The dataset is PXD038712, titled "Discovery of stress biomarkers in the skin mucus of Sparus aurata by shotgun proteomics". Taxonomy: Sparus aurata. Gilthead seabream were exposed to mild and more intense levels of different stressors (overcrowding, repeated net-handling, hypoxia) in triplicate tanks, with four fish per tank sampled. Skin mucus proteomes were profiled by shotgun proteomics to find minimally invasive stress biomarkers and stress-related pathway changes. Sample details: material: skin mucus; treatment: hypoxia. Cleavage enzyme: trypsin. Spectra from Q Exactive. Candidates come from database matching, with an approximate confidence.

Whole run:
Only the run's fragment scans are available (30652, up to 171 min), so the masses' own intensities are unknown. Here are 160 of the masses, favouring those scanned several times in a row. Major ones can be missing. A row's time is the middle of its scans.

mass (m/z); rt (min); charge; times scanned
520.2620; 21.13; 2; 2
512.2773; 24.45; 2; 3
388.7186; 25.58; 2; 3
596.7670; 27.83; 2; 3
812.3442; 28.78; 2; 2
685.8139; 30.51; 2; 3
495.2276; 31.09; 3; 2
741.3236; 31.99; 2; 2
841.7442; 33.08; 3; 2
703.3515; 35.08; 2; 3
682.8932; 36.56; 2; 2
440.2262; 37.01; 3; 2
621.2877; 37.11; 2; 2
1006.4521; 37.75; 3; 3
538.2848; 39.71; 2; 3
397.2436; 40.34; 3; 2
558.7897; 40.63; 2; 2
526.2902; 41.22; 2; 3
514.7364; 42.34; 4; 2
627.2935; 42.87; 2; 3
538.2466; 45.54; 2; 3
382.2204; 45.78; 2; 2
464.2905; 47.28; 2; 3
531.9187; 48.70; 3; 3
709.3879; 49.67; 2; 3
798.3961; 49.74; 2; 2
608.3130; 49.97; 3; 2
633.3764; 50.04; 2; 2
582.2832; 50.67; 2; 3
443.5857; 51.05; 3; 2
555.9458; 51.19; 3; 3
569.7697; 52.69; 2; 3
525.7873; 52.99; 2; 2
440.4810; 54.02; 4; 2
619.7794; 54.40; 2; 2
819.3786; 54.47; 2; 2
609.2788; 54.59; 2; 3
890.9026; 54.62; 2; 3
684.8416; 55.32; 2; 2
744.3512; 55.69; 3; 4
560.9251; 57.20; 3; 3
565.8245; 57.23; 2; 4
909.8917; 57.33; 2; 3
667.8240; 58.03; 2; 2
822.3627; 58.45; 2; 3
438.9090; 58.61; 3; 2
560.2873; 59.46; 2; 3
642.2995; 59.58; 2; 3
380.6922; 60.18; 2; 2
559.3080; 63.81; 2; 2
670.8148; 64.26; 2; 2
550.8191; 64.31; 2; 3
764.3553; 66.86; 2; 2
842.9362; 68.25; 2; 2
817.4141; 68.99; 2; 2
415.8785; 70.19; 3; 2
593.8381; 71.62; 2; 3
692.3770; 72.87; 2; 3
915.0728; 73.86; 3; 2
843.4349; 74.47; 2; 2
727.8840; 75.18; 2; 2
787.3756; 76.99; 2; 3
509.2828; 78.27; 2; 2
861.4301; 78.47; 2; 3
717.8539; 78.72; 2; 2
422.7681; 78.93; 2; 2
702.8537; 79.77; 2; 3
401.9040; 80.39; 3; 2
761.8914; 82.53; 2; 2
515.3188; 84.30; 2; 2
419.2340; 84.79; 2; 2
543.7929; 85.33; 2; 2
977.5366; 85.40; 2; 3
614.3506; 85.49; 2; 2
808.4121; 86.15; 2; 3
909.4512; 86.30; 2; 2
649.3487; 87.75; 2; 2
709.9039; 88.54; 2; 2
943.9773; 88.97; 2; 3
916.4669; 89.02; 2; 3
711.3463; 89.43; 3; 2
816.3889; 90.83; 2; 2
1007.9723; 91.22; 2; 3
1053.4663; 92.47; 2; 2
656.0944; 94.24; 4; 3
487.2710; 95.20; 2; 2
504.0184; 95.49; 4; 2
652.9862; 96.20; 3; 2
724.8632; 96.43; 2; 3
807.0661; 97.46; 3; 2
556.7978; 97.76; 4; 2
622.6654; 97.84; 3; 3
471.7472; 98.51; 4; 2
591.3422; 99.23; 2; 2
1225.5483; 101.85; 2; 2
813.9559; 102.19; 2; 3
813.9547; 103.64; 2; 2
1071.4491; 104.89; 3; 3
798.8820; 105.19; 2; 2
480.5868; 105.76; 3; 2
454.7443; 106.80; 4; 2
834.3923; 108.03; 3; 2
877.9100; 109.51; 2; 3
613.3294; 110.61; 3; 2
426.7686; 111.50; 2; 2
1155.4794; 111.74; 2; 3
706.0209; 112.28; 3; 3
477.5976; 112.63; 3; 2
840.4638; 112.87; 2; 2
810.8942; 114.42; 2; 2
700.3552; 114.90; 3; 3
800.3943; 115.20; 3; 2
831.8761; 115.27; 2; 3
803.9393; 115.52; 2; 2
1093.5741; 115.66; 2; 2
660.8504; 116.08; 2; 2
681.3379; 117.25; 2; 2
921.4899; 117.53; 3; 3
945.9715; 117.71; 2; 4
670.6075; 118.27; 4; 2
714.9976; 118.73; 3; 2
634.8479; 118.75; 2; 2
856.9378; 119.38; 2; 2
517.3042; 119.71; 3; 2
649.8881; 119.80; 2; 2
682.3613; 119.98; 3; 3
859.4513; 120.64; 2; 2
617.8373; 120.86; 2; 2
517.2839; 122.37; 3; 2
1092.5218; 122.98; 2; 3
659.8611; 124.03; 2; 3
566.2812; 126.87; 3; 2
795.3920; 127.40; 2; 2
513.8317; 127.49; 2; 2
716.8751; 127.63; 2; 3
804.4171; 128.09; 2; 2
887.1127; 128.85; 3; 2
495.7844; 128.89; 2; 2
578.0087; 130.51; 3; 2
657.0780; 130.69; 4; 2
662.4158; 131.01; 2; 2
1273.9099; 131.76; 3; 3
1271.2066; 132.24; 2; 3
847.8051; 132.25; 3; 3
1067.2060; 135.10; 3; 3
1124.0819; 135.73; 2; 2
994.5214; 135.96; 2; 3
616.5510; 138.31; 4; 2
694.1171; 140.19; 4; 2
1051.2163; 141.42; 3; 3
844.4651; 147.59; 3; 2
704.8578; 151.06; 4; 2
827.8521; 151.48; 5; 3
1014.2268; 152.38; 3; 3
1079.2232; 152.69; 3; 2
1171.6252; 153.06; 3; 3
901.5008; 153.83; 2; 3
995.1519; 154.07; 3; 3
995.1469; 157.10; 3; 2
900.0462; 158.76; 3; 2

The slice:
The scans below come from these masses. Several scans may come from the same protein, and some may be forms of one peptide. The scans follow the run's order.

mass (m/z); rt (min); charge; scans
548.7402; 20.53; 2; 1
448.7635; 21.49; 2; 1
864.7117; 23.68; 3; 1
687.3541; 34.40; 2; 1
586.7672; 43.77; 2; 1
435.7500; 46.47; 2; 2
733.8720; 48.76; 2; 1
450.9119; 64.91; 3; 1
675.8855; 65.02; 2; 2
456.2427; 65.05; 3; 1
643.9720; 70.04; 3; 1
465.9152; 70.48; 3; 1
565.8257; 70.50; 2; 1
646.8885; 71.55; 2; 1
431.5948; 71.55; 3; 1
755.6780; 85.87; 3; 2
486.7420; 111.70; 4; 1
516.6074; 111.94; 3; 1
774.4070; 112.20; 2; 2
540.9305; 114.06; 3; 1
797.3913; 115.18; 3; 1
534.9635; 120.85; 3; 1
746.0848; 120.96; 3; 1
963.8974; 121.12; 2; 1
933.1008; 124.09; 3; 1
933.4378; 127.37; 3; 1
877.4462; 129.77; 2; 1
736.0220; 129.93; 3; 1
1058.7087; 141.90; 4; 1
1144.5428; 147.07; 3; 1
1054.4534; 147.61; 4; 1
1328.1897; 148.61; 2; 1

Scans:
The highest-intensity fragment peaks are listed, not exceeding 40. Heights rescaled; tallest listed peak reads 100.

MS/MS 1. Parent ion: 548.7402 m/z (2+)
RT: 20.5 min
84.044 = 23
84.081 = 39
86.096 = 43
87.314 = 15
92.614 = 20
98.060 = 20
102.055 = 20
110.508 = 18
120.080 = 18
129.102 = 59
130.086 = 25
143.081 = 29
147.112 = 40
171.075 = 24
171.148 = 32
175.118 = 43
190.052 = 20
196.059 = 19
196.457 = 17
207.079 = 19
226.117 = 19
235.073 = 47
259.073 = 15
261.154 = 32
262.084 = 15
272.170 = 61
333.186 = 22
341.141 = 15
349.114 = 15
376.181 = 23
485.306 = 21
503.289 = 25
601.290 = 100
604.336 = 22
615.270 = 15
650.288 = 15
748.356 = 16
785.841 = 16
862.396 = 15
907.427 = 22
Fragment annotation: 84.044 is imm Q-NH3; 84.081 is imm K-NH3; 120.080 is imm F; 129.102 is y1-H2O; 130.086 is y1-NH3; 147.112 is y1; 171.075 is b2-CH4SO; 207.079 is a2; 235.073 is b2; 261.154 is y2; 341.141 is internal PQD; 349.114 is b3; 376.181 is y3; 601.290 is y5; 748.356 is y6; 862.396 is y7
Potential peptides: {"M(+15.99)SNFPQDNK": "99%"}

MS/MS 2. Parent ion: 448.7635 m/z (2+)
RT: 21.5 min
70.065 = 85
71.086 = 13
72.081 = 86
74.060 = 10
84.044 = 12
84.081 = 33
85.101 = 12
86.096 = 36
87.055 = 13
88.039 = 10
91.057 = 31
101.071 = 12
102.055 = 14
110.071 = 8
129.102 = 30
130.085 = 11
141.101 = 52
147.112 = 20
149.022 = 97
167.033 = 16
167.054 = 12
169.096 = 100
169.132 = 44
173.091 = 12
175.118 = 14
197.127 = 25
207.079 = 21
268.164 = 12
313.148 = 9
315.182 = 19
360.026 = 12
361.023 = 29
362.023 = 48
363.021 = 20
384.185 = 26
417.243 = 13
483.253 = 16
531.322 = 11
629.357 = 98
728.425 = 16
Fragment annotation: 70.065 is imm P; 72.081 is imm V; 84.044 is imm Q-NH3; 84.081 is imm K-NH3; 101.071 is imm Q; 129.102 is y1-H2O; 130.085 is y1-NH3; 141.101 is a2; 147.112 is y1; 169.096 is b2; 169.132 is internal PV-CO; 197.127 is internal PV; 268.164 is b3; 313.148 is internal PSQ; 315.182 is y6++; 384.185 is internal PSQA; 483.253 is internal PSQAV; 629.357 is y6; 728.425 is y7
Potential peptides: {"APVPSQAVK": "90%"}

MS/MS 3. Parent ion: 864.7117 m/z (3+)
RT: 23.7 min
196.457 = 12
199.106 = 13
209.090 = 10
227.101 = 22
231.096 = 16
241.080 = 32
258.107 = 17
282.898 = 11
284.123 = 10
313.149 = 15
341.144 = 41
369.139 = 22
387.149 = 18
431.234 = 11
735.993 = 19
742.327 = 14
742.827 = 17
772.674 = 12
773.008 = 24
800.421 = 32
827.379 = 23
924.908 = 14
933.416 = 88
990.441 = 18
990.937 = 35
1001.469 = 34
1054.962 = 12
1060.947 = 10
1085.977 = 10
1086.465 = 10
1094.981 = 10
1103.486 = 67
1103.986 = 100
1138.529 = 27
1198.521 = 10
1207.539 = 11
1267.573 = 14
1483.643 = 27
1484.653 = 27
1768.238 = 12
Fragment annotation: 199.106 is internal PE-CO; 209.090 is internal PE-H2O; 227.101 is internal PE; 231.096 is a2; 241.080 is b2-H2O; 258.107 is internal EQ; 284.123 is internal PDA; 341.144 is internal PEN; 369.139 is b3-H2O; 387.149 is b3; 431.234 is y3; 735.993 is y19+++; 742.327 is y12++; 742.827 is y12++ M+1; 827.379 is y14++; 924.908 is y16-NH3++; 933.416 is y16++; 990.441 is y17++; 990.937 is y17++ M+1; 1001.469 is y8; 1054.962 is y18++; 1094.981 is y19-NH3++; 1103.486 is y19++; 1103.986 is y19++ M+1; 1138.529 is y9; 1267.573 is y10; 1483.643 is y12; 1484.653 is y12 M+1
Potential peptides: {"EEQPENPDAVSEEHGEQQQQQR": "90%"}

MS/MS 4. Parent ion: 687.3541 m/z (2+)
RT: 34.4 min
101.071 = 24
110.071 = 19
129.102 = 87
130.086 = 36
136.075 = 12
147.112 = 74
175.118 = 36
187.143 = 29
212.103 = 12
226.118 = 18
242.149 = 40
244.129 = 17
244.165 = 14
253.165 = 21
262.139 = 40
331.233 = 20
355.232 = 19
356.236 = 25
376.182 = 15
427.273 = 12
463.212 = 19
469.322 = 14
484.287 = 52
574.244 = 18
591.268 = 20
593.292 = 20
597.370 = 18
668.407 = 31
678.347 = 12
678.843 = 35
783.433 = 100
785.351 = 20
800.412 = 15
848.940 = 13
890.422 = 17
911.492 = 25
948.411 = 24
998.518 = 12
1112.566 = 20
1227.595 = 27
Fragment annotation: 101.071 is imm Q; 129.102 is y1-H2O; 130.086 is y1-NH3; 147.112 is y1; 244.129 is y2-H2O; 253.165 is b2-NH3; 262.139 is y2; 376.182 is y3; 463.212 is y4; 484.287 is b4; 574.244 is y5-NH3; 591.268 is y5; 597.370 is b5; 668.407 is b6; 678.347 is prec-H2O++; 678.843 is prec-NH3++; 783.433 is b7; 890.422 is y8; 911.492 is b8; 998.518 is b9; 1112.566 is b10; 1227.595 is b11
Potential peptides: {"IRVDIADQSNDK": "99%"}

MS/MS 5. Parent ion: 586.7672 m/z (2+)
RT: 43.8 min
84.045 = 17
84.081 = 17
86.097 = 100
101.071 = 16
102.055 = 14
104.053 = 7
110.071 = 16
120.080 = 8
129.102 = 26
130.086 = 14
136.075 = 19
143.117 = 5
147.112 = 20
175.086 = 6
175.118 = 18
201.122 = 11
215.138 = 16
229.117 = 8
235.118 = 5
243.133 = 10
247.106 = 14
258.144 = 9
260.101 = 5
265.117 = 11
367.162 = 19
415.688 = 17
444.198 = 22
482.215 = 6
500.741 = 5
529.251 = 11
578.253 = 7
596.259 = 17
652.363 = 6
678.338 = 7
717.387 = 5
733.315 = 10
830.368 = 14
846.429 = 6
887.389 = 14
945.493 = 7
Fragment annotation: 86.097 is imm L/I; 110.071 is imm H; 120.080 is imm F; 175.118 is y1; 235.118 is internal PH; 258.144 is a3; 367.162 is y5++; 415.688 is y6++; 444.198 is y7++; 482.215 is y3; 500.741 is y8++; 529.251 is y9++; 578.253 is prec-NH3++; 596.259 is y4; 733.315 is y5; 830.368 is y6; 887.389 is y7
Potential peptides: {"DGLGPHNFC(+57.02)R": "99%"}

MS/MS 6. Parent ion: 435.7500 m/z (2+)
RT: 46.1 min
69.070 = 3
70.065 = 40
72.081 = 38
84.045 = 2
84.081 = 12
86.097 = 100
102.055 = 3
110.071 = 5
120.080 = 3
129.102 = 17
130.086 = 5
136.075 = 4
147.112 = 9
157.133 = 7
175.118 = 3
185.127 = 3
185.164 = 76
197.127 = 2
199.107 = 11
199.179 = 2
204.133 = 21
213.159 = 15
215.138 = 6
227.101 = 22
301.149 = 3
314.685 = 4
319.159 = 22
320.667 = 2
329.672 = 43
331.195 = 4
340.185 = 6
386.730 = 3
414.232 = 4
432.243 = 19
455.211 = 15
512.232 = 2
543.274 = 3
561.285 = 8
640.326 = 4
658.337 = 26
Fragment annotation: 70.065 is imm P; 72.081 is imm V; 84.045 is imm E-H2O; 84.081 is imm K-NH3; 86.097 is imm L/I; 102.055 is imm E; 129.102 is y1-H2O; 130.086 is y1-NH3; 147.112 is y1; 512.232 is internal PVDEA; 543.274 is y5-H2O; 561.285 is y5
Potential peptides: {"IPVDEAVK": "40%", "LPEVDLGK": "20%", "another sequence or form": "40%"}

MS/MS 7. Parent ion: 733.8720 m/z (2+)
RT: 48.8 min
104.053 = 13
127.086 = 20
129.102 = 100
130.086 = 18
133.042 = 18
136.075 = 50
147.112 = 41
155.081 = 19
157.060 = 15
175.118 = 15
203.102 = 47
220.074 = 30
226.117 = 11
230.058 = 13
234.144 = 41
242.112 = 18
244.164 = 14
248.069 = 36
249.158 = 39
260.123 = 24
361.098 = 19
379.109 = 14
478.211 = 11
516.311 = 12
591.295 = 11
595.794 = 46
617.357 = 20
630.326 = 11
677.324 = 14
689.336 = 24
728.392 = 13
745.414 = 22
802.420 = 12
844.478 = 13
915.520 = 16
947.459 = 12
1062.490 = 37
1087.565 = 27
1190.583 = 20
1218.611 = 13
Fragment annotation: 129.102 is y1-H2O; 130.086 is y1-NH3; 136.075 is imm Y; 147.112 is y1; 234.144 is y2; 249.158 is a2; 478.211 is y4; 591.295 is y5; 595.794 is y10++; 677.324 is y11++; 947.459 is y8; 1062.490 is y9; 1190.583 is y10
Potential peptides: {"LYKDDQLLEDSK": "99%"}

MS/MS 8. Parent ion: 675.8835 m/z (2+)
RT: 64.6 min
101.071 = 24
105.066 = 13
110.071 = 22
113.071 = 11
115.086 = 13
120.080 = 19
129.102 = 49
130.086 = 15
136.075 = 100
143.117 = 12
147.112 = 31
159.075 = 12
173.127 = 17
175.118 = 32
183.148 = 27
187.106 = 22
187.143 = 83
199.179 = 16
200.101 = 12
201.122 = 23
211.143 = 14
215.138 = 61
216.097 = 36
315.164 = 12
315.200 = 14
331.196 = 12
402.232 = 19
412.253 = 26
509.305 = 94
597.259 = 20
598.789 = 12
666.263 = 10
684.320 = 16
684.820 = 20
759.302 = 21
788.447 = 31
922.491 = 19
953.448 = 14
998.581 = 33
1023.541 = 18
Fragment annotation: 129.102 is y1-H2O; 130.086 is y1-NH3; 147.112 is y1; 187.143 is a2; 201.122 is y2-NH3; 215.138 is b2; 315.200 is y3; 412.253 is y4; 509.305 is y5; 922.491 is y9; 1023.541 is y10
Potential peptides: {"TLLTGENIPPPAK": "99%"}

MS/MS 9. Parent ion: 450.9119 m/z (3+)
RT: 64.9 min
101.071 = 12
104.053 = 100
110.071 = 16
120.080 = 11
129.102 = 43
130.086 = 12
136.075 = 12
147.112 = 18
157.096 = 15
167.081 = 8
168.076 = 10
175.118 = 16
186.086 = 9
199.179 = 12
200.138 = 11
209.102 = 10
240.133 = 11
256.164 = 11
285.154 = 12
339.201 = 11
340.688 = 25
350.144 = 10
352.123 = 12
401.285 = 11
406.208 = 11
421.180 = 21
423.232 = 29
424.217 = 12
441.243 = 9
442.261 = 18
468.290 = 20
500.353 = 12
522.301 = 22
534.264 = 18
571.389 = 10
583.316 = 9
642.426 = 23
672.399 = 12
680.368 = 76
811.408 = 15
Fragment annotation: 101.071 is a1; 104.053 is imm M; 110.071 is imm H; 129.102 is y1-H2O; 130.086 is y1-NH3; 147.112 is y1; 157.096 is internal GV; 168.076 is b2-H2O; 186.086 is b2; 209.102 is internal HA; 256.164 is internal GVV; 285.154 is b3; 340.688 is y6++; 350.144 is internal PDH; 406.208 is y7++; 421.180 is internal PDHA; 423.232 is b5-H2O; 424.217 is b5-NH3; 441.243 is b5; 468.290 is y4; 522.301 is b6-H2O; 534.264 is internal PDHAL; 583.316 is y5; 680.368 is y6; 811.408 is y7
Potential peptides: {"QGVVGVMPDHALK": "99%"}

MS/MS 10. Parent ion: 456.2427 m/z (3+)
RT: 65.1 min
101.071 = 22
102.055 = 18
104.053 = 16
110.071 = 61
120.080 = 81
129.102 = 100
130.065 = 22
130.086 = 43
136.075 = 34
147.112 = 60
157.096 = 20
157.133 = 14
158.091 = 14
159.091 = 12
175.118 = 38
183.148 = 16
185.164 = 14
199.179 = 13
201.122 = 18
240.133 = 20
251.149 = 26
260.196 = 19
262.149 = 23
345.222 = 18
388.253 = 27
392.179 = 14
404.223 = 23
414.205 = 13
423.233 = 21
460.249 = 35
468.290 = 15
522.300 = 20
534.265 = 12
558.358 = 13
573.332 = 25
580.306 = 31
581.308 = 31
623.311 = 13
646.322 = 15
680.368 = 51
Compared with scan 9, the neutral mass is about 15.99 Da heavier. Recurring here: scan 9's y1, y4 and y6. Moved by the same mass, divided by the ion's charge: that scan's y7++ to 414.205.
Fragment annotation: 101.071 is a1; 104.053 is imm M; 110.071 is imm H; 129.102 is y1-H2O; 130.086 is y1-NH3; 147.112 is y1; 158.091 is a2; 260.196 is y2; 414.205 is y7++; 423.233 is b5-H2O; 468.290 is y4; 522.300 is b6-H2O; 534.265 is internal PDHAL; 680.368 is y6
Potential peptides: {"QGVVGVM(+15.99)PDHALK": "90%"}
Likely co-fragmented peptide: KPEGPAPIIDAVR (3+, m/z 454.93): 175.118 is y1; 345.222 is y3; 460.249 is y4; 573.332 is y5; 580.306 is b6

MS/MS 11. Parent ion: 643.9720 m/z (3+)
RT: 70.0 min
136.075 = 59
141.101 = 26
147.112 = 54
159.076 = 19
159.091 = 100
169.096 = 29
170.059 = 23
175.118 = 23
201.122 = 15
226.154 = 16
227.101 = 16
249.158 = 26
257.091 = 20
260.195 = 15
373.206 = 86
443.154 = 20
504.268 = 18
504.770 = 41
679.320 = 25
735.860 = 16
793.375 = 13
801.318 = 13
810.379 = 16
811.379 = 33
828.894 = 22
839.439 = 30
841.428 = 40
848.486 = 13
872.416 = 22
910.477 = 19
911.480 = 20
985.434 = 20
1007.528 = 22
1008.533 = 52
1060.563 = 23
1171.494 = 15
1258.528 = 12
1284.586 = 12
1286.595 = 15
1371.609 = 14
Fragment annotation: 147.112 is y1; 159.091 is imm W; 373.206 is y3; 679.320 is y11++; 735.860 is y12++; 793.375 is y13++; 801.318 is internal PEREC(+57.02)E; 828.894 is y14++; 872.416 is y15++; 1286.595 is y10
Potential peptides: {"WSADLAPEREC(+57.02)EIPEK": "99%"}

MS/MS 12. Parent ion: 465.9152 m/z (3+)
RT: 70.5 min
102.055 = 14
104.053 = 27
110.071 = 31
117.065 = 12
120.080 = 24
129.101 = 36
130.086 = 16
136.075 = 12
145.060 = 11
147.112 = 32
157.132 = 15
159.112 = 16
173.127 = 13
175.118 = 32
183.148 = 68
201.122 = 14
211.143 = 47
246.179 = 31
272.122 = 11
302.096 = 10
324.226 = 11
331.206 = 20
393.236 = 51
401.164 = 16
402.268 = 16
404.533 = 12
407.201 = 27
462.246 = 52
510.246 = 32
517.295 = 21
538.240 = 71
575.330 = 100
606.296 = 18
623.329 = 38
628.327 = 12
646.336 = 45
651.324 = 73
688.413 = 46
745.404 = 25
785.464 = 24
Fragment annotation: 102.055 is imm E; 104.053 is imm M; 129.101 is y1-H2O; 130.086 is y1-NH3; 136.075 is imm Y; 147.112 is y1; 173.127 is y3++; 246.179 is y2; 272.122 is internal DGV; 302.096 is internal EDG; 401.164 is internal VEDG; 402.268 is y4; 407.201 is b3; 510.246 is a4; 517.295 is y5; 538.240 is b4; 623.329 is a5; 628.327 is y6-H2O; 646.336 is y6; 651.324 is b5; 745.404 is y7
Potential peptides: {"RYSMLVEDGVVK": "99%"}
Likely co-fragmented peptide: GSPLLMGVR (2+, m/z 465.27): 145.060 is b2; 175.118 is y1; 331.206 is y3; 462.246 is y4; 575.330 is y5; 688.413 is y6; 785.464 is y7

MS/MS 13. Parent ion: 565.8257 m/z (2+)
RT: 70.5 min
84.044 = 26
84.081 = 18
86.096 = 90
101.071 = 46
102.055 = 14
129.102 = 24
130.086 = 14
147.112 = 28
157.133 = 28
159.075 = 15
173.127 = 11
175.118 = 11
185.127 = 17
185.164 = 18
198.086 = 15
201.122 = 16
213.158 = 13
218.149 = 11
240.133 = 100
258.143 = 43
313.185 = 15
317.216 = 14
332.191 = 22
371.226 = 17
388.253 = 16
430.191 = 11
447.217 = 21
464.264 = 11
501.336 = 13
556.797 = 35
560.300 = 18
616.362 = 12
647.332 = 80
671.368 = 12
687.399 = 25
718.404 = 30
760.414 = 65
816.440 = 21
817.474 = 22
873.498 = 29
Fragment annotation: 84.081 is imm K-NH3; 86.096 is imm L/I; 129.102 is y1-H2O; 130.086 is y1-NH3; 147.112 is y1; 159.075 is b2; 185.164 is internal VL-CO; 201.122 is y2-NH3; 213.158 is internal VL; 218.149 is y2; 240.133 is b3-H2O; 258.143 is b3; 332.191 is y3; 371.226 is b4; 430.191 is y4-NH3; 447.217 is y4; 560.300 is y5; 647.332 is y6; 760.414 is y7; 873.498 is y8
Potential peptides: {"GTVLLSIDNAK": "99%"}
Likely co-fragmented peptide: QSVEADIAGLK (2+, m/z 565.81): 317.216 is y3; 388.253 is y4; 501.336 is y5; 616.362 is y6; 687.399 is y7; 816.440 is y8

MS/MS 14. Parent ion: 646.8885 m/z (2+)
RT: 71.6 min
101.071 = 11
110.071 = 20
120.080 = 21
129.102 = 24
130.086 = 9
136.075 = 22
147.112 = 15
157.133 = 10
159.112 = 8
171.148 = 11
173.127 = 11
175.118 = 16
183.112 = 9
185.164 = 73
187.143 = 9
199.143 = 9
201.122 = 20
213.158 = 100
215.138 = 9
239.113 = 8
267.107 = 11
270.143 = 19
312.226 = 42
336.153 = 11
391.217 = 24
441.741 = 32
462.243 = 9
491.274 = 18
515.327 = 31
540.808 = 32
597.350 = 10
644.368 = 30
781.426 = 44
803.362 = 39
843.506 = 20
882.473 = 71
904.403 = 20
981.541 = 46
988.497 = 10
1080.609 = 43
Fragment annotation: 110.071 is imm H; 171.148 is internal VV-CO; 173.127 is internal VT-CO; 175.118 is y1; 183.112 is internal VT-H2O; 185.164 is a2; 199.143 is internal VV; 201.122 is internal VT; 213.158 is b2; 239.113 is internal TH; 267.107 is internal HE; 312.226 is b3; 391.217 is y7++; 441.741 is y8++; 491.274 is y9++; 515.327 is y5; 540.808 is y10++; 597.350 is y11++; 644.368 is y6; 781.426 is y7; 882.473 is y8; 981.541 is y9; 1080.609 is y10
Potential peptides: {"VIVVTHEGLLGR": "99%"}

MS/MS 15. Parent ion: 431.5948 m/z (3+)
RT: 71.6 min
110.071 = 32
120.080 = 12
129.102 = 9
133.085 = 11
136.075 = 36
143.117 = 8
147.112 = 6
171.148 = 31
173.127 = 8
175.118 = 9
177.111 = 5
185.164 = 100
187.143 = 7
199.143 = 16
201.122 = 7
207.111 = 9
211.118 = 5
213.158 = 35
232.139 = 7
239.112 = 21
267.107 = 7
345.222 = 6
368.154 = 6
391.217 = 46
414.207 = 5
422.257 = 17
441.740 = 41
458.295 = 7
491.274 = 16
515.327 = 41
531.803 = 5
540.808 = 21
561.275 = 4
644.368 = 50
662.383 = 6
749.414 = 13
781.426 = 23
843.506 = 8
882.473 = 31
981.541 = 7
Same neutral mass as scan 14, in a different charge state and at about the same time. The peaks in common include scan 14's y6, y7, y7++, y8, y8++, y9, y9++ and y10++.
Fragment annotation: 110.071 is imm H; 171.148 is internal VV-CO; 173.127 is internal VT-CO; 175.118 is y1; 185.164 is a2; 199.143 is internal VV; 201.122 is internal VT; 211.118 is internal TH-CO; 213.158 is b2; 232.139 is y2; 239.112 is internal TH; 267.107 is internal HE; 345.222 is y3; 368.154 is internal THE; 391.217 is y7++; 441.740 is y8++; 491.274 is y9++; 515.327 is y5; 531.803 is y10-H2O++; 540.808 is y10++; 644.368 is y6; 781.426 is y7; 882.473 is y8; 981.541 is y9
Potential peptides: {"VIVVTHEGLLGR": "99%"}

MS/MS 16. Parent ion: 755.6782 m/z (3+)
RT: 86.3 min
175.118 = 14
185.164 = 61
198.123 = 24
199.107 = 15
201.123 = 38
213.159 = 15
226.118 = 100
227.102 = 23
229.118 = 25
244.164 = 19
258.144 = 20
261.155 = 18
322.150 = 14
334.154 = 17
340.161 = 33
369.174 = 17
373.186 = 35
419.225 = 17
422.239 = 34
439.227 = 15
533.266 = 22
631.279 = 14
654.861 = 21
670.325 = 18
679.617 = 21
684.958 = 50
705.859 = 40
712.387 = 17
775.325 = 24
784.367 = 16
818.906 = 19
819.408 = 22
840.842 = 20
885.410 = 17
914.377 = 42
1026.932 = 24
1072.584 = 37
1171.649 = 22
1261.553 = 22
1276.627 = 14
Fragment annotation: 185.164 is a2; 213.159 is b2; 261.155 is y3; 373.186 is internal PQF; 419.225 is y5; 533.266 is y6; 631.279 is y13++; 670.325 is y7; 684.958 is y19+++; 775.325 is y15++; 784.367 is y8; 840.842 is y16++; 885.410 is y9; 914.377 is y17++; 1026.932 is y19++; 1261.553 is y13
Potential peptides: {"VIPQFMC(+57.02)QGGDFTNHNGTGGK": "99%"}

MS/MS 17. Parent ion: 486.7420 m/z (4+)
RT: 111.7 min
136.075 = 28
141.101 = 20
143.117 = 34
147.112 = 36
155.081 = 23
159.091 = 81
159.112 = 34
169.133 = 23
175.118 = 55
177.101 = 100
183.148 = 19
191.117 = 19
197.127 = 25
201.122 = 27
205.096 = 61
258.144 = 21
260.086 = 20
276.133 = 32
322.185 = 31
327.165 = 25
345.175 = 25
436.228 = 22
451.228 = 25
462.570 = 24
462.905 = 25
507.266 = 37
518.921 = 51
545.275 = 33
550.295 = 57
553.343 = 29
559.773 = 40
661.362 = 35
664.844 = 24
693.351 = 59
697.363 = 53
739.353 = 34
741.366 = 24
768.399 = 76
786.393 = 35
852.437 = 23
Fragment annotation: 159.091 is imm W; 175.118 is y1; 260.086 is b3; 436.228 is y15++++; 462.570 is y12+++; 462.905 is y12+++ M+1; 545.275 is y4; 559.773 is y9++; 664.844 is y11++; 693.351 is y12++; 739.353 is y6; 786.393 is y13++; 852.437 is y7
Potential peptides: {"SN(+0.98)GIWGPIHELGHNQQR": "95%"}

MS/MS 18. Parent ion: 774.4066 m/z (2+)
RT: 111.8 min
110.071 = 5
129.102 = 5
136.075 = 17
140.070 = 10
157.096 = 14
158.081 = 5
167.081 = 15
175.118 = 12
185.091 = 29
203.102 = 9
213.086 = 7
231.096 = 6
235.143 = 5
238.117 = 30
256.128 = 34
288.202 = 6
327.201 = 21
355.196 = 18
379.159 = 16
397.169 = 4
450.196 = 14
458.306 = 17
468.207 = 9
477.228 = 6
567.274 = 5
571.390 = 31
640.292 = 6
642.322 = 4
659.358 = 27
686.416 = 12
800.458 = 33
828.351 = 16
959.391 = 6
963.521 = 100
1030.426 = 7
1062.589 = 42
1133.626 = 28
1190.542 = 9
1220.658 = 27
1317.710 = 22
Fragment annotation: 136.075 is imm Y; 157.096 is internal PS-CO; 167.081 is internal PS-H2O; 175.118 is y1; 185.091 is internal PS; 203.102 is a2; 213.086 is b2-H2O; 231.096 is b2; 238.117 is internal PSA-H2O; 256.128 is internal PSA; 288.202 is y2; 355.196 is internal PSAV; 397.169 is b4-H2O; 458.306 is y4; 468.207 is b5-H2O; 567.274 is b6-H2O; 571.390 is y5; 659.358 is y12++; 686.416 is y6; 800.458 is y7; 963.521 is y8; 1062.589 is y9; 1133.626 is y10; 1220.658 is y11; 1317.710 is y12
Potential peptides: {"ETPSAVYNDIGLLR": "99%"}
Likely co-fragmented peptide: YVIHEFEGTGGVAMGMYNTDK (3+, m/z 773.68): 477.228 is y4; 640.292 is y5; 642.322 is b5; 828.351 is y7; 959.391 is y8; 1030.426 is y9; 1190.542 is b11

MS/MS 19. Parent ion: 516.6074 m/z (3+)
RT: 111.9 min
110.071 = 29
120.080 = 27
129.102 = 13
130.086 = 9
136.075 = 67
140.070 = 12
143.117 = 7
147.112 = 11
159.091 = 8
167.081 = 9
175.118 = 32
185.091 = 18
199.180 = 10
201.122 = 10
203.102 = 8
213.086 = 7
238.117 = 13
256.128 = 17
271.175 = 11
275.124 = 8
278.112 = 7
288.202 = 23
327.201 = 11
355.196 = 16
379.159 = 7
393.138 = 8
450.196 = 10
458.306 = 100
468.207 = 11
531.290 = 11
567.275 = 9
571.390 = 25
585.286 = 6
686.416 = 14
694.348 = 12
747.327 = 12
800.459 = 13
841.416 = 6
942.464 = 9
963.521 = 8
Same neutral mass as scan 18, in a different charge state and at about the same time. Shared peaks include that scan's y1, y2, y4, y5, y6, y7 and y8.
Fragment annotation: 136.075 is imm Y; 167.081 is internal PS-H2O; 175.118 is y1; 185.091 is internal PS; 203.102 is a2; 213.086 is b2-H2O; 238.117 is internal PSA-H2O; 256.128 is internal PSA; 271.175 is y2-NH3; 278.112 is internal YN; 288.202 is y2; 355.196 is internal PSAV; 393.138 is internal YND; 458.306 is y4; 468.207 is b5-H2O; 567.275 is b6-H2O; 571.390 is y5; 585.286 is b6; 686.416 is y6; 800.459 is y7; 963.521 is y8
Potential peptides: {"ETPSAVYNDIGLLR": "99%"}

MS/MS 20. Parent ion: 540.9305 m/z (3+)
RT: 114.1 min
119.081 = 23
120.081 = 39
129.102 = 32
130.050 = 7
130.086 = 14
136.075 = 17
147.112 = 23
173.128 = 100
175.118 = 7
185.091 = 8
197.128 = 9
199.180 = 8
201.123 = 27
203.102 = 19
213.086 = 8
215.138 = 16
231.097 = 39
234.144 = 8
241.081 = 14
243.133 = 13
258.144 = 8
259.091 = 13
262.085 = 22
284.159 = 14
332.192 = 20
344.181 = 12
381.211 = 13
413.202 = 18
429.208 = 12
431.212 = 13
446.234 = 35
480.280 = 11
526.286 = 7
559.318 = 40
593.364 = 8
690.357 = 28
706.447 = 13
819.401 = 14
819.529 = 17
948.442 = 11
Fragment annotation: 129.102 is y1-H2O; 130.086 is y1-NH3; 147.112 is y1; 173.128 is a2; 197.128 is internal IT-H2O; 201.123 is b2; 203.102 is internal TE-CO; 213.086 is internal TE-H2O; 215.138 is internal IT; 231.097 is internal TE; 241.081 is internal EE-H2O; 243.133 is internal EL; 258.144 is y2-NH3; 259.091 is internal EE; 284.159 is b3-H2O; 332.192 is y3; 344.181 is internal ITE; 413.202 is b4-H2O; 429.208 is y4-NH3; 431.212 is b4; 446.234 is y4; 526.286 is b5-H2O; 559.318 is y5; 690.357 is y6; 819.401 is y7; 948.442 is y8
Potential peptides: {"SITELEEEMLNGQK": "99%"}

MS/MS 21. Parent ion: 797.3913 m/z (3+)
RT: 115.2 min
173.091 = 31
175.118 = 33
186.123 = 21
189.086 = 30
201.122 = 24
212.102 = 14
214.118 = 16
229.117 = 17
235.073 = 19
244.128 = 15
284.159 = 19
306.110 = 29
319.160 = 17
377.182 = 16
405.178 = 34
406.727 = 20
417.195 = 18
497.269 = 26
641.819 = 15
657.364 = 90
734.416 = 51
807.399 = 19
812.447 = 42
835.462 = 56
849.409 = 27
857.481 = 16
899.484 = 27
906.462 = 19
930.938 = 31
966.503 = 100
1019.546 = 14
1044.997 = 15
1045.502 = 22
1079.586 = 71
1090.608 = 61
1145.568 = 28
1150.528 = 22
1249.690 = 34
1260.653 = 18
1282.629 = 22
Fragment annotation: 175.118 is y1; 189.086 is b2; 284.159 is b3-H2O; 417.195 is b4; 641.819 is y11++; 657.364 is y6; 849.409 is y15++; 857.481 is y8; 930.938 is y16++; 1044.997 is y18++; 1045.502 is y18++ M+1; 1145.568 is y10; 1282.629 is y11
Potential peptides: {"TSLDLYANVMHC(+57.02)QSLPGVQTR": "99%"}
Likely co-fragmented peptide: TAATGLLMTPYVVTR (2+, m/z 797.44): 173.091 is b2; 244.128 is b3; 734.416 is y6; 835.462 is y7; 966.503 is y8; 1079.586 is y9; 1249.690 is y11

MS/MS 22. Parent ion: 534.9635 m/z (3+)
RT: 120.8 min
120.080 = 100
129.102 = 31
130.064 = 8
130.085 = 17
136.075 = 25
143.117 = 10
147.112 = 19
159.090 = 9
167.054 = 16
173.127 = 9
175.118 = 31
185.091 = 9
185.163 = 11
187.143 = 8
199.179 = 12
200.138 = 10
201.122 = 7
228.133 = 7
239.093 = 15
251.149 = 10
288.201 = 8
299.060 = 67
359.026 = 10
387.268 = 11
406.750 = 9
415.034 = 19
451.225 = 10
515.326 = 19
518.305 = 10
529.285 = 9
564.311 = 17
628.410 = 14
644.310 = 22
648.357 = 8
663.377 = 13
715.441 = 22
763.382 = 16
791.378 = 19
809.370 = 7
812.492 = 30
Fragment annotation: 120.080 is imm F; 173.127 is internal SL-CO; 175.118 is y1; 185.091 is internal PS; 200.138 is internal QV-CO; 201.122 is internal SL; 228.133 is internal QV; 288.201 is y2; 387.268 is y3; 406.750 is y7++; 515.326 is y4; 529.285 is prec-NH3+++; 628.410 is y5; 644.310 is b5; 715.441 is y6; 763.382 is a6; 791.378 is b6; 812.492 is y7
Potential peptides: {"DQRPFFPSLQVIR": "99%"}

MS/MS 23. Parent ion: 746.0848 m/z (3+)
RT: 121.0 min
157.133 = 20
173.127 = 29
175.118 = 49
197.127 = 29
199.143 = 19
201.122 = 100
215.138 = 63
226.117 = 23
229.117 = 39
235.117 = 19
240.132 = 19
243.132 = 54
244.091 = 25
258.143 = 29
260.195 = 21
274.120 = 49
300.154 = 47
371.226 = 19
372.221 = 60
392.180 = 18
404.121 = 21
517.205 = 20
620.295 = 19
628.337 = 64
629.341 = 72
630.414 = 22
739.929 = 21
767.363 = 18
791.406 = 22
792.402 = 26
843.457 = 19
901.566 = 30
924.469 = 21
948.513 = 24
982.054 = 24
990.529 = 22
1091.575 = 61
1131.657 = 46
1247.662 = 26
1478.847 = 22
Fragment annotation: 260.195 is y2; 274.120 is b2; 517.205 is b4; 630.414 is y6; 739.929 is y14++; 901.566 is y9; 982.054 is y18++; 1131.657 is y11; 1478.847 is y14
Potential peptides: {"LC(+57.02)DQIKPHITEGTIGISLIK": "90%"}

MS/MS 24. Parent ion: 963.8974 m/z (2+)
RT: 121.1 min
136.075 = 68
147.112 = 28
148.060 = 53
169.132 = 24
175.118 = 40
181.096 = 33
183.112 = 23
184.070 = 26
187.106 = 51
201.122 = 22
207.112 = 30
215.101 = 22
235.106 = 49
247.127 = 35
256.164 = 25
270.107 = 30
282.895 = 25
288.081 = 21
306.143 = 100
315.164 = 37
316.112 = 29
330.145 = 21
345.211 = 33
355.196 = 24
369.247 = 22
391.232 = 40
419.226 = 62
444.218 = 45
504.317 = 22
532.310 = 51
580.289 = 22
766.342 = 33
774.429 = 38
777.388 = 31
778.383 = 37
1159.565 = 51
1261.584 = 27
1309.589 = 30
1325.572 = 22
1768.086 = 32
Fragment annotation: 136.075 is imm Y; 148.060 is y1; 207.112 is a2; 235.106 is b2; 247.127 is y2; 256.164 is internal AAL; 288.081 is internal DGD; 306.143 is b3; 316.112 is internal DAE; 369.247 is internal AALL; 391.232 is a4; 419.226 is b4; 504.317 is a5; 532.310 is b5
Potential peptides: {"YAALLMDGDQGDDAEDVE": "90%"}

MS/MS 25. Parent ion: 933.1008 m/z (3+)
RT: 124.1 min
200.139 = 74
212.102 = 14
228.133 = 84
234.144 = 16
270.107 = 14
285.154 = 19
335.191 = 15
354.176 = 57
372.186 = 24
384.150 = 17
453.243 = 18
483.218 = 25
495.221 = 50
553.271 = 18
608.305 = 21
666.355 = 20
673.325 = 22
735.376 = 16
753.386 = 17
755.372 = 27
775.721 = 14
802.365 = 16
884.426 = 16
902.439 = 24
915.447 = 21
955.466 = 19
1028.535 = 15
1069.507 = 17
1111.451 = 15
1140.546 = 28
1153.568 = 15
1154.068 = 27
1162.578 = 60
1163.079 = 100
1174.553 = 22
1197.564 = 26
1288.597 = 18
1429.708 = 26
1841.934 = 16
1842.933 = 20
Fragment annotation: 234.144 is y2; 335.191 is y3; 495.221 is y4; 553.271 is b6; 608.305 is y5; 666.355 is b7; 735.376 is b8-H2O; 753.386 is b8; 755.372 is y6; 884.426 is b9; 902.439 is y7; 955.466 is b10; 1069.507 is b11; 1140.546 is b12; 1174.553 is y10; 1197.564 is b13; 1288.597 is y11
Potential peptides: {"HTGSGILSMANAGPNTNGSQFFIC(+57.02)TSK": "90%"}
Likely co-fragmented peptide: NLGSVPGDNVGELINNTAILEHNTSSK (3+, m/z 931.81): 228.133 is b2; 285.154 is b3; 372.186 is b4; 673.325 is y6; 802.365 is y7; 915.447 is y8; 1028.535 is y9

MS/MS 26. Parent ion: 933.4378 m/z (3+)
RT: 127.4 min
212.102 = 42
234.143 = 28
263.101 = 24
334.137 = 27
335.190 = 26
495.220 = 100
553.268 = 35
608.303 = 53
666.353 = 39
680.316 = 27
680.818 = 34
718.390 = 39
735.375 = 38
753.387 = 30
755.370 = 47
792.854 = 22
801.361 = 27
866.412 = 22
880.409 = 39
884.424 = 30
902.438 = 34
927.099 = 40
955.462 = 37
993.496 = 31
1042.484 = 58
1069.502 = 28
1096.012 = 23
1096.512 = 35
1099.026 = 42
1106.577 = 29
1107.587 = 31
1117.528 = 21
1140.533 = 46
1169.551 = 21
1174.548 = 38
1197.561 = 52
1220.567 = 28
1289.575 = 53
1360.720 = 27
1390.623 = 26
Relative to scan 25, the neutral mass is about 1.01 Da heavier. Shared peaks include scan 25's b13, y2, y3, y4, y5, y6, y7 and y10.
Fragment annotation: 212.102 is internal PN; 234.143 is y2; 335.190 is y3; 495.220 is y4; 553.268 is b6; 608.303 is y5; 666.353 is b7; 735.375 is b8-H2O; 753.387 is b8; 755.370 is y6; 792.854 is y14-NH3++; 801.361 is y14++; 866.412 is b9-H2O; 884.424 is b9; 902.438 is y7; 955.462 is b10; 1069.502 is b11; 1117.528 is y9; 1140.533 is b12; 1174.548 is y10; 1197.561 is b13; 1289.575 is y11; 1390.623 is y12
Potential peptides: {"HTGSGILSMANAGPNTN(+0.98)GSQFFIC(+57.02)TSK": "99%"}

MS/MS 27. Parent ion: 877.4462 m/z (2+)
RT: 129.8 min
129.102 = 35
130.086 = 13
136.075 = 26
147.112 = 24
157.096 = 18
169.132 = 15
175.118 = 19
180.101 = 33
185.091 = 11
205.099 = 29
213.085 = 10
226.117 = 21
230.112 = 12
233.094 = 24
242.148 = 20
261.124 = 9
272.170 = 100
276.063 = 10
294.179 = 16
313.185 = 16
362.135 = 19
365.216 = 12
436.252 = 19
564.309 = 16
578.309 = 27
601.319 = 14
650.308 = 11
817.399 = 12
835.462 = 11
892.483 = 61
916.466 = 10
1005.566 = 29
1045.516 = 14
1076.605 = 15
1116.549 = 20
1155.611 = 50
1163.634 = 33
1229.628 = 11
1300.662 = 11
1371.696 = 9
Fragment annotation: 129.102 is y1-H2O; 130.086 is y1-NH3; 147.112 is y1; 205.099 is a2; 233.094 is b2; 242.148 is internal ALG; 294.179 is y2; 313.185 is internal ALQ; 362.135 is b3; 365.216 is y3; 436.252 is y4; 564.309 is y5; 835.462 is y8; 892.483 is y9; 1005.566 is y10; 1076.605 is y11; 1163.634 is y12
Potential peptides: {"TMETQSALGSALQAAFK": "99%"}

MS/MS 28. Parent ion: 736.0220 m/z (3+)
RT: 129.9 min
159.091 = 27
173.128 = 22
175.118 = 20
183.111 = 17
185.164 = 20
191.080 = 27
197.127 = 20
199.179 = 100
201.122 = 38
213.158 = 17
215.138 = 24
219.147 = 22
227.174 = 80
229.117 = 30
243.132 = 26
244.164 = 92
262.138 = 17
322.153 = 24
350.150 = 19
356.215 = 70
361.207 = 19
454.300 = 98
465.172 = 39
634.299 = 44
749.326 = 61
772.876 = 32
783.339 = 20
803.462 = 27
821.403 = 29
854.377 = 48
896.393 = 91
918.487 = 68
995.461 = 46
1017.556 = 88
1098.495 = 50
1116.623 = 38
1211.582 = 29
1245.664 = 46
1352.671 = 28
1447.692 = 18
Fragment annotation: 262.138 is y2; 361.207 is y3; 634.299 is y6; 749.326 is y7; 783.339 is b8; 854.377 is b9; 896.393 is y8; 995.461 is y9; 1098.495 is b11; 1211.582 is b12; 1352.671 is y12
Potential peptides: {"ASMELGGHAPFIVFDSADVDK": "90%"}
Likely co-fragmented peptide: LLEVVDSYVPLPK (2+, m/z 736.42): 227.174 is b2; 244.164 is y2; 356.215 is b3; 454.300 is y4; 803.462 is y7; 918.487 is y8; 1017.556 is y9; 1116.623 is y10; 1245.664 is y11

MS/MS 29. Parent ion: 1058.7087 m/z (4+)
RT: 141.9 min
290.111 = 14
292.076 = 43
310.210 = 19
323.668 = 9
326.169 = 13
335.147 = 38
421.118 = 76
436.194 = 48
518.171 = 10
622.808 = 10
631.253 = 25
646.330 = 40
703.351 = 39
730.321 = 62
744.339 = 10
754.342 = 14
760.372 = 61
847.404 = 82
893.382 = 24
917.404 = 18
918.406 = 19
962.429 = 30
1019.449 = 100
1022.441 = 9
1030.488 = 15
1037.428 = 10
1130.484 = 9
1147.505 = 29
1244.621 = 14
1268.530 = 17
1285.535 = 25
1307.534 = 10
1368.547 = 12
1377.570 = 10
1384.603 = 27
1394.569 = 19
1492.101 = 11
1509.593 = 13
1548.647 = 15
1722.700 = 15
Fragment annotation: 292.076 is b2; 310.210 is internal PIV; 323.668 is y5++; 335.147 is y2; 421.118 is b3; 436.194 is y3; 518.171 is b4; 631.253 is b5; 646.330 is y5; 703.351 is y6; 730.321 is b6; 760.372 is y7; 847.404 is y8; 893.382 is b7; 962.429 is y9; 1019.449 is y10; 1037.428 is b9; 1130.484 is y11-NH3; 1147.505 is y11; 1268.530 is y24++; 1307.534 is y12; 1377.570 is y26++; 1394.569 is y13; 1492.101 is y28++; 1509.593 is y14; 1548.647 is y29++; 1722.700 is y17
Potential peptides: {"C(+57.02)MEPIVYGSVLDNSMFC(+57.02)AGHLQGGVDSC(+57.02)QGDSGGPLTC(+57.02)R": "99%"}

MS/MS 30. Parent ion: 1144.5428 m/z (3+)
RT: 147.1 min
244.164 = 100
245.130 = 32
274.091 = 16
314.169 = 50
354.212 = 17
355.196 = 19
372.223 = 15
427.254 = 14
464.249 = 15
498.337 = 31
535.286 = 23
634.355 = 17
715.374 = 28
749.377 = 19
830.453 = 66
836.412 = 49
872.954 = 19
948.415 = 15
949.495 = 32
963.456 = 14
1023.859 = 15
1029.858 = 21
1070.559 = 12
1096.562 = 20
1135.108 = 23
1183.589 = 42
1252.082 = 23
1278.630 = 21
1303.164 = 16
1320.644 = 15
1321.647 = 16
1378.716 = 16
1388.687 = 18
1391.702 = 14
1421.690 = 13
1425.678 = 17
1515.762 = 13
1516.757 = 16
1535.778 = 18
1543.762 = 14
Fragment annotation: 244.164 is y2; 314.169 is b3; 354.212 is y3-H2O; 355.196 is y3-NH3; 372.223 is y3; 427.254 is b4; 535.286 is y4; 634.355 is y5; 749.377 is y6; 836.412 is y7; 949.495 is y8; 1096.562 is y9; 1183.589 is y10; 1425.678 is y12; 1543.762 is b14-H2O
Potential peptides: {"DVVLENTNSLLDFTDENSNQSFLSDVYQPK": "90%"}

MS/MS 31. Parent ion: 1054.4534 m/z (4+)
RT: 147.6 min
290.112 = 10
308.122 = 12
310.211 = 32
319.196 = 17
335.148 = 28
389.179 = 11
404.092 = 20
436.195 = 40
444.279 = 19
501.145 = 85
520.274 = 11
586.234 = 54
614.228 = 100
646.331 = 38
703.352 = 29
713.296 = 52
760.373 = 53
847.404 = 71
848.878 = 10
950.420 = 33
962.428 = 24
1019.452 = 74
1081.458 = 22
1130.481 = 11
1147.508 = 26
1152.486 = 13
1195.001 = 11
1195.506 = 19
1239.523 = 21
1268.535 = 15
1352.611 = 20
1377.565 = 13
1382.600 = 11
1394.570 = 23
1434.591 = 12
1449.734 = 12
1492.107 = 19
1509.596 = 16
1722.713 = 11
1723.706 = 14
Against scan 29, the neutral mass is about 17.02 Da lighter. Recurring here: that scan's y10, y11, y13, y14, y17, y24++, y26++ and y28++. Shifted by that mass: scan 29's b3 to 404.092, b4 to 501.145, b5 to 614.228, b6 to 713.296.
Fragment annotation: 290.112 is internal YGS-H2O; 308.122 is internal YGS; 310.211 is internal PIV; 335.148 is y2; 404.092 is b3; 436.195 is y3; 501.145 is b4; 586.234 is a5; 614.228 is b5; 646.331 is y5; 703.352 is y6; 713.296 is b6; 760.373 is y7; 847.404 is y8; 962.428 is y9; 1019.452 is y10; 1130.481 is y11-NH3; 1147.508 is y11; 1195.001 is y23++; 1195.506 is y23++ M+1; 1268.535 is y24++; 1377.565 is y26++; 1394.570 is y13; 1434.591 is y27++; 1492.107 is y28++; 1509.596 is y14; 1722.713 is y17; 1723.706 is y17 M+1
Potential peptides: {"C(+39.99)MEPIVYGSVLDNSMFC(+57.02)AGHLQGGVDSC(+57.02)QGDSGGPLTC(+57.02)R": "70%", "another sequence or form": "30%"}

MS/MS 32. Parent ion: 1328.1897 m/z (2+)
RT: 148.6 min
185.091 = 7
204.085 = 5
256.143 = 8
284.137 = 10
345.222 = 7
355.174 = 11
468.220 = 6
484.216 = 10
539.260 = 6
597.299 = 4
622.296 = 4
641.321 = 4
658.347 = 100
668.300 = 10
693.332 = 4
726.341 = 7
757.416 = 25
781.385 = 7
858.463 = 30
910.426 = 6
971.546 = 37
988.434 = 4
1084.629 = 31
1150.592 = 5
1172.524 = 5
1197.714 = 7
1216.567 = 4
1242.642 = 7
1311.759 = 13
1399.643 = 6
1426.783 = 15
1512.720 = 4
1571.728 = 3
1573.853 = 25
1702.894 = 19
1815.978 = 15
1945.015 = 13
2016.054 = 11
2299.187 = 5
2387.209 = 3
Fragment annotation: 185.091 is internal PS; 256.143 is internal PW-CO; 284.137 is internal PW; 345.222 is y3; 355.174 is internal PWA; 468.220 is internal PSPW; 484.216 is internal PWAE; 539.260 is internal PSPWA; 597.299 is internal PWAEL; 622.296 is b6-H2O; 641.321 is y6-NH3; 658.347 is y6; 668.300 is internal PSPWAE; 693.332 is b7-H2O; 726.341 is internal PWAELE; 757.416 is y7; 858.463 is y8; 971.546 is y9; 1084.629 is y10; 1197.714 is y11; 1311.759 is y12; 1426.783 is y13; 1571.728 is b14; 1573.853 is y14; 1702.894 is y15; 1815.978 is y16; 1945.015 is y17; 2016.054 is y18; 2299.187 is y20
Potential peptides: {"TAPSPWAELEFDNIILTVPSEAVR": "99%"}

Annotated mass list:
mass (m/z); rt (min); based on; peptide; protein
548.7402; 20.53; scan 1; M(+15.99)SNFPQDNK; Si:ch211-210b2.2 (A0A671TIB5)
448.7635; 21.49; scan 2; APVPSQAVK; Si:ch211-210b2.2 (A0A671TIB5)
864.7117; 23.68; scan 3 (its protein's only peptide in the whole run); EEQPENPDAVSEEHGEQQQQQR; GNL2 (rests on one peptide)
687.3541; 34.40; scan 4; IRVDIADQSNDK; EIF4B
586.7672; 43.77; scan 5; DGLGPHNFC(+57.02)R; trypsin (A0A671WY39)
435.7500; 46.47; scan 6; IPVDEAVK (only a guess); -
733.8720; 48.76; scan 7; LYKDDQLLEDSK; ELOB
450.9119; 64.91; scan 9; QGVVGVMPDHALK; Si:ch211-210b2.2 (A0A671TIB5)
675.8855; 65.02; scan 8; TLLTGENIPPPAK; IDH3G
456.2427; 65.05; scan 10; QGVVGVM(+15.99)PDHALK; Si:ch211-210b2.2 (A0A671TIB5)
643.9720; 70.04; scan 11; WSADLAPEREC(+57.02)EIPEK; EML3
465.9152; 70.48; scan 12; RYSMLVEDGVVK; PRDX5
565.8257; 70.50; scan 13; GTVLLSIDNAK; Keratin, type I cytoskeletal 13-like (A0A671WE89) (or a close relative)
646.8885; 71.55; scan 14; VIVVTHEGLLGR; Si:ch211-210b2.2 (A0A671TIB5)
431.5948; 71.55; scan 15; VIVVTHEGLLGR; Si:ch211-210b2.2 (A0A671TIB5)
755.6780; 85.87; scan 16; VIPQFMC(+57.02)QGGDFTNHNGTGGK; PPIF
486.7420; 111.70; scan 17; SN(+0.98)GIWGPIHELGHNQQR; Si:ch211-210b2.2 (A0A671TIB5)
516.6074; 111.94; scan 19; ETPSAVYNDIGLLR; trypsin (A0A671WY39)
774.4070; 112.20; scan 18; ETPSAVYNDIGLLR; trypsin (A0A671WY39)
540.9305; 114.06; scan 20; SITELEEEMLNGQK; Glycerol-3-phosphate dehydrogenase [NAD(+)] (A0A671WUQ5)
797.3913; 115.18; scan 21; TSLDLYANVMHC(+57.02)QSLPGVQTR; IDH3G
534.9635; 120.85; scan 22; DQRPFFPSLQVIR; SEC24A
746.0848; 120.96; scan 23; LC(+57.02)DQIKPHITEGTIGISLIK; Glycerol-3-phosphate dehydrogenase [NAD(+)] (A0A671WUQ5)
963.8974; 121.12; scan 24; YAALLMDGDQGDDAEDVE; EIF4B
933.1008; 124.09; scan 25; HTGSGILSMANAGPNTNGSQFFIC(+57.02)TSK; PPIF
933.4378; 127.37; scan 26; HTGSGILSMANAGPNTN(+0.98)GSQFFIC(+57.02)TSK; PPIF
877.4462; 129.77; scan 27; TMETQSALGSALQAAFK; SEC24A
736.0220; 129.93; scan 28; ASMELGGHAPFIVFDSADVDK; ALDH5A1
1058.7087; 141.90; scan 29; C(+57.02)MEPIVYGSVLDNSMFC(+57.02)AGHLQGGVDSC(+57.02)QGDSGGPLTC(+57.02)R; trypsin (A0A671WY39)
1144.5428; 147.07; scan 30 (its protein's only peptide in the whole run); DVVLENTNSLLDFTDENSNQSFLSDVYQPK; BCL7B (rests on one peptide)
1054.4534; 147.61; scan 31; C(+39.99)MEPIVYGSVLDNSMFC(+57.02)AGHLQGGVDSC(+57.02)QGDSGGPLTC(+57.02)R (uncertain); trypsin (A0A671WY39), if the peptide is right
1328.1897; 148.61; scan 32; TAPSPWAELEFDNIILTVPSEAVR; Si:ch211-210b2.2 (A0A671TIB5)

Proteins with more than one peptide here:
- Scans 1, 2, 9, 10, 14, 15, 17 and 32: 6 peptides of Si:ch211-210b2.2 (LOC115569421, A0A671TIB5). These scans cover residues 276-287, 306-318, 409-417, 659-682, 752-768 and 858-866 of its 918 residues.
- Scans 4 and 24: 2 peptides of Eukaryotic translation initiation factor 4B (EIF4B, A0A671XHA2). These scans cover residues 168-179 and 630-647 of its 647 residues.
- Scans 5, 18, 19 and 29: 3 peptides of trypsin (LOC115596837, A0A671WY39). These scans cover residues 248-257, 470-483 and 545-583 of its 628 residues. Scan 31 may belong here too.
- Scans 8 and 21: 2 peptides of Isocitrate dehydrogenase [NAD] subunit, mitochondrial (IDH3G, A0A671XPW1). These scans cover residues 59-71 and 159-179 of its 415 residues.
- Scans 16, 25 and 26: 2 peptides of Peptidyl-prolyl cis-trans isomerase (PPIF, A0A671XFE4). These scans cover residues 84-104 and 120-146 of its 193 residues.
- Scans 20 and 23: 2 peptides of Glycerol-3-phosphate dehydrogenase [NAD(+)] (LOC115577296, A0A671WUQ5). These scans cover residues 174-193 and 356-369 of its 422 residues.
- Scans 22 and 27: 2 peptides of SEC24 homolog A, COPII coat complex component (SEC24A, A0A671Y534). These scans cover residues 647-663 and 1083-1095 of its 1132 residues.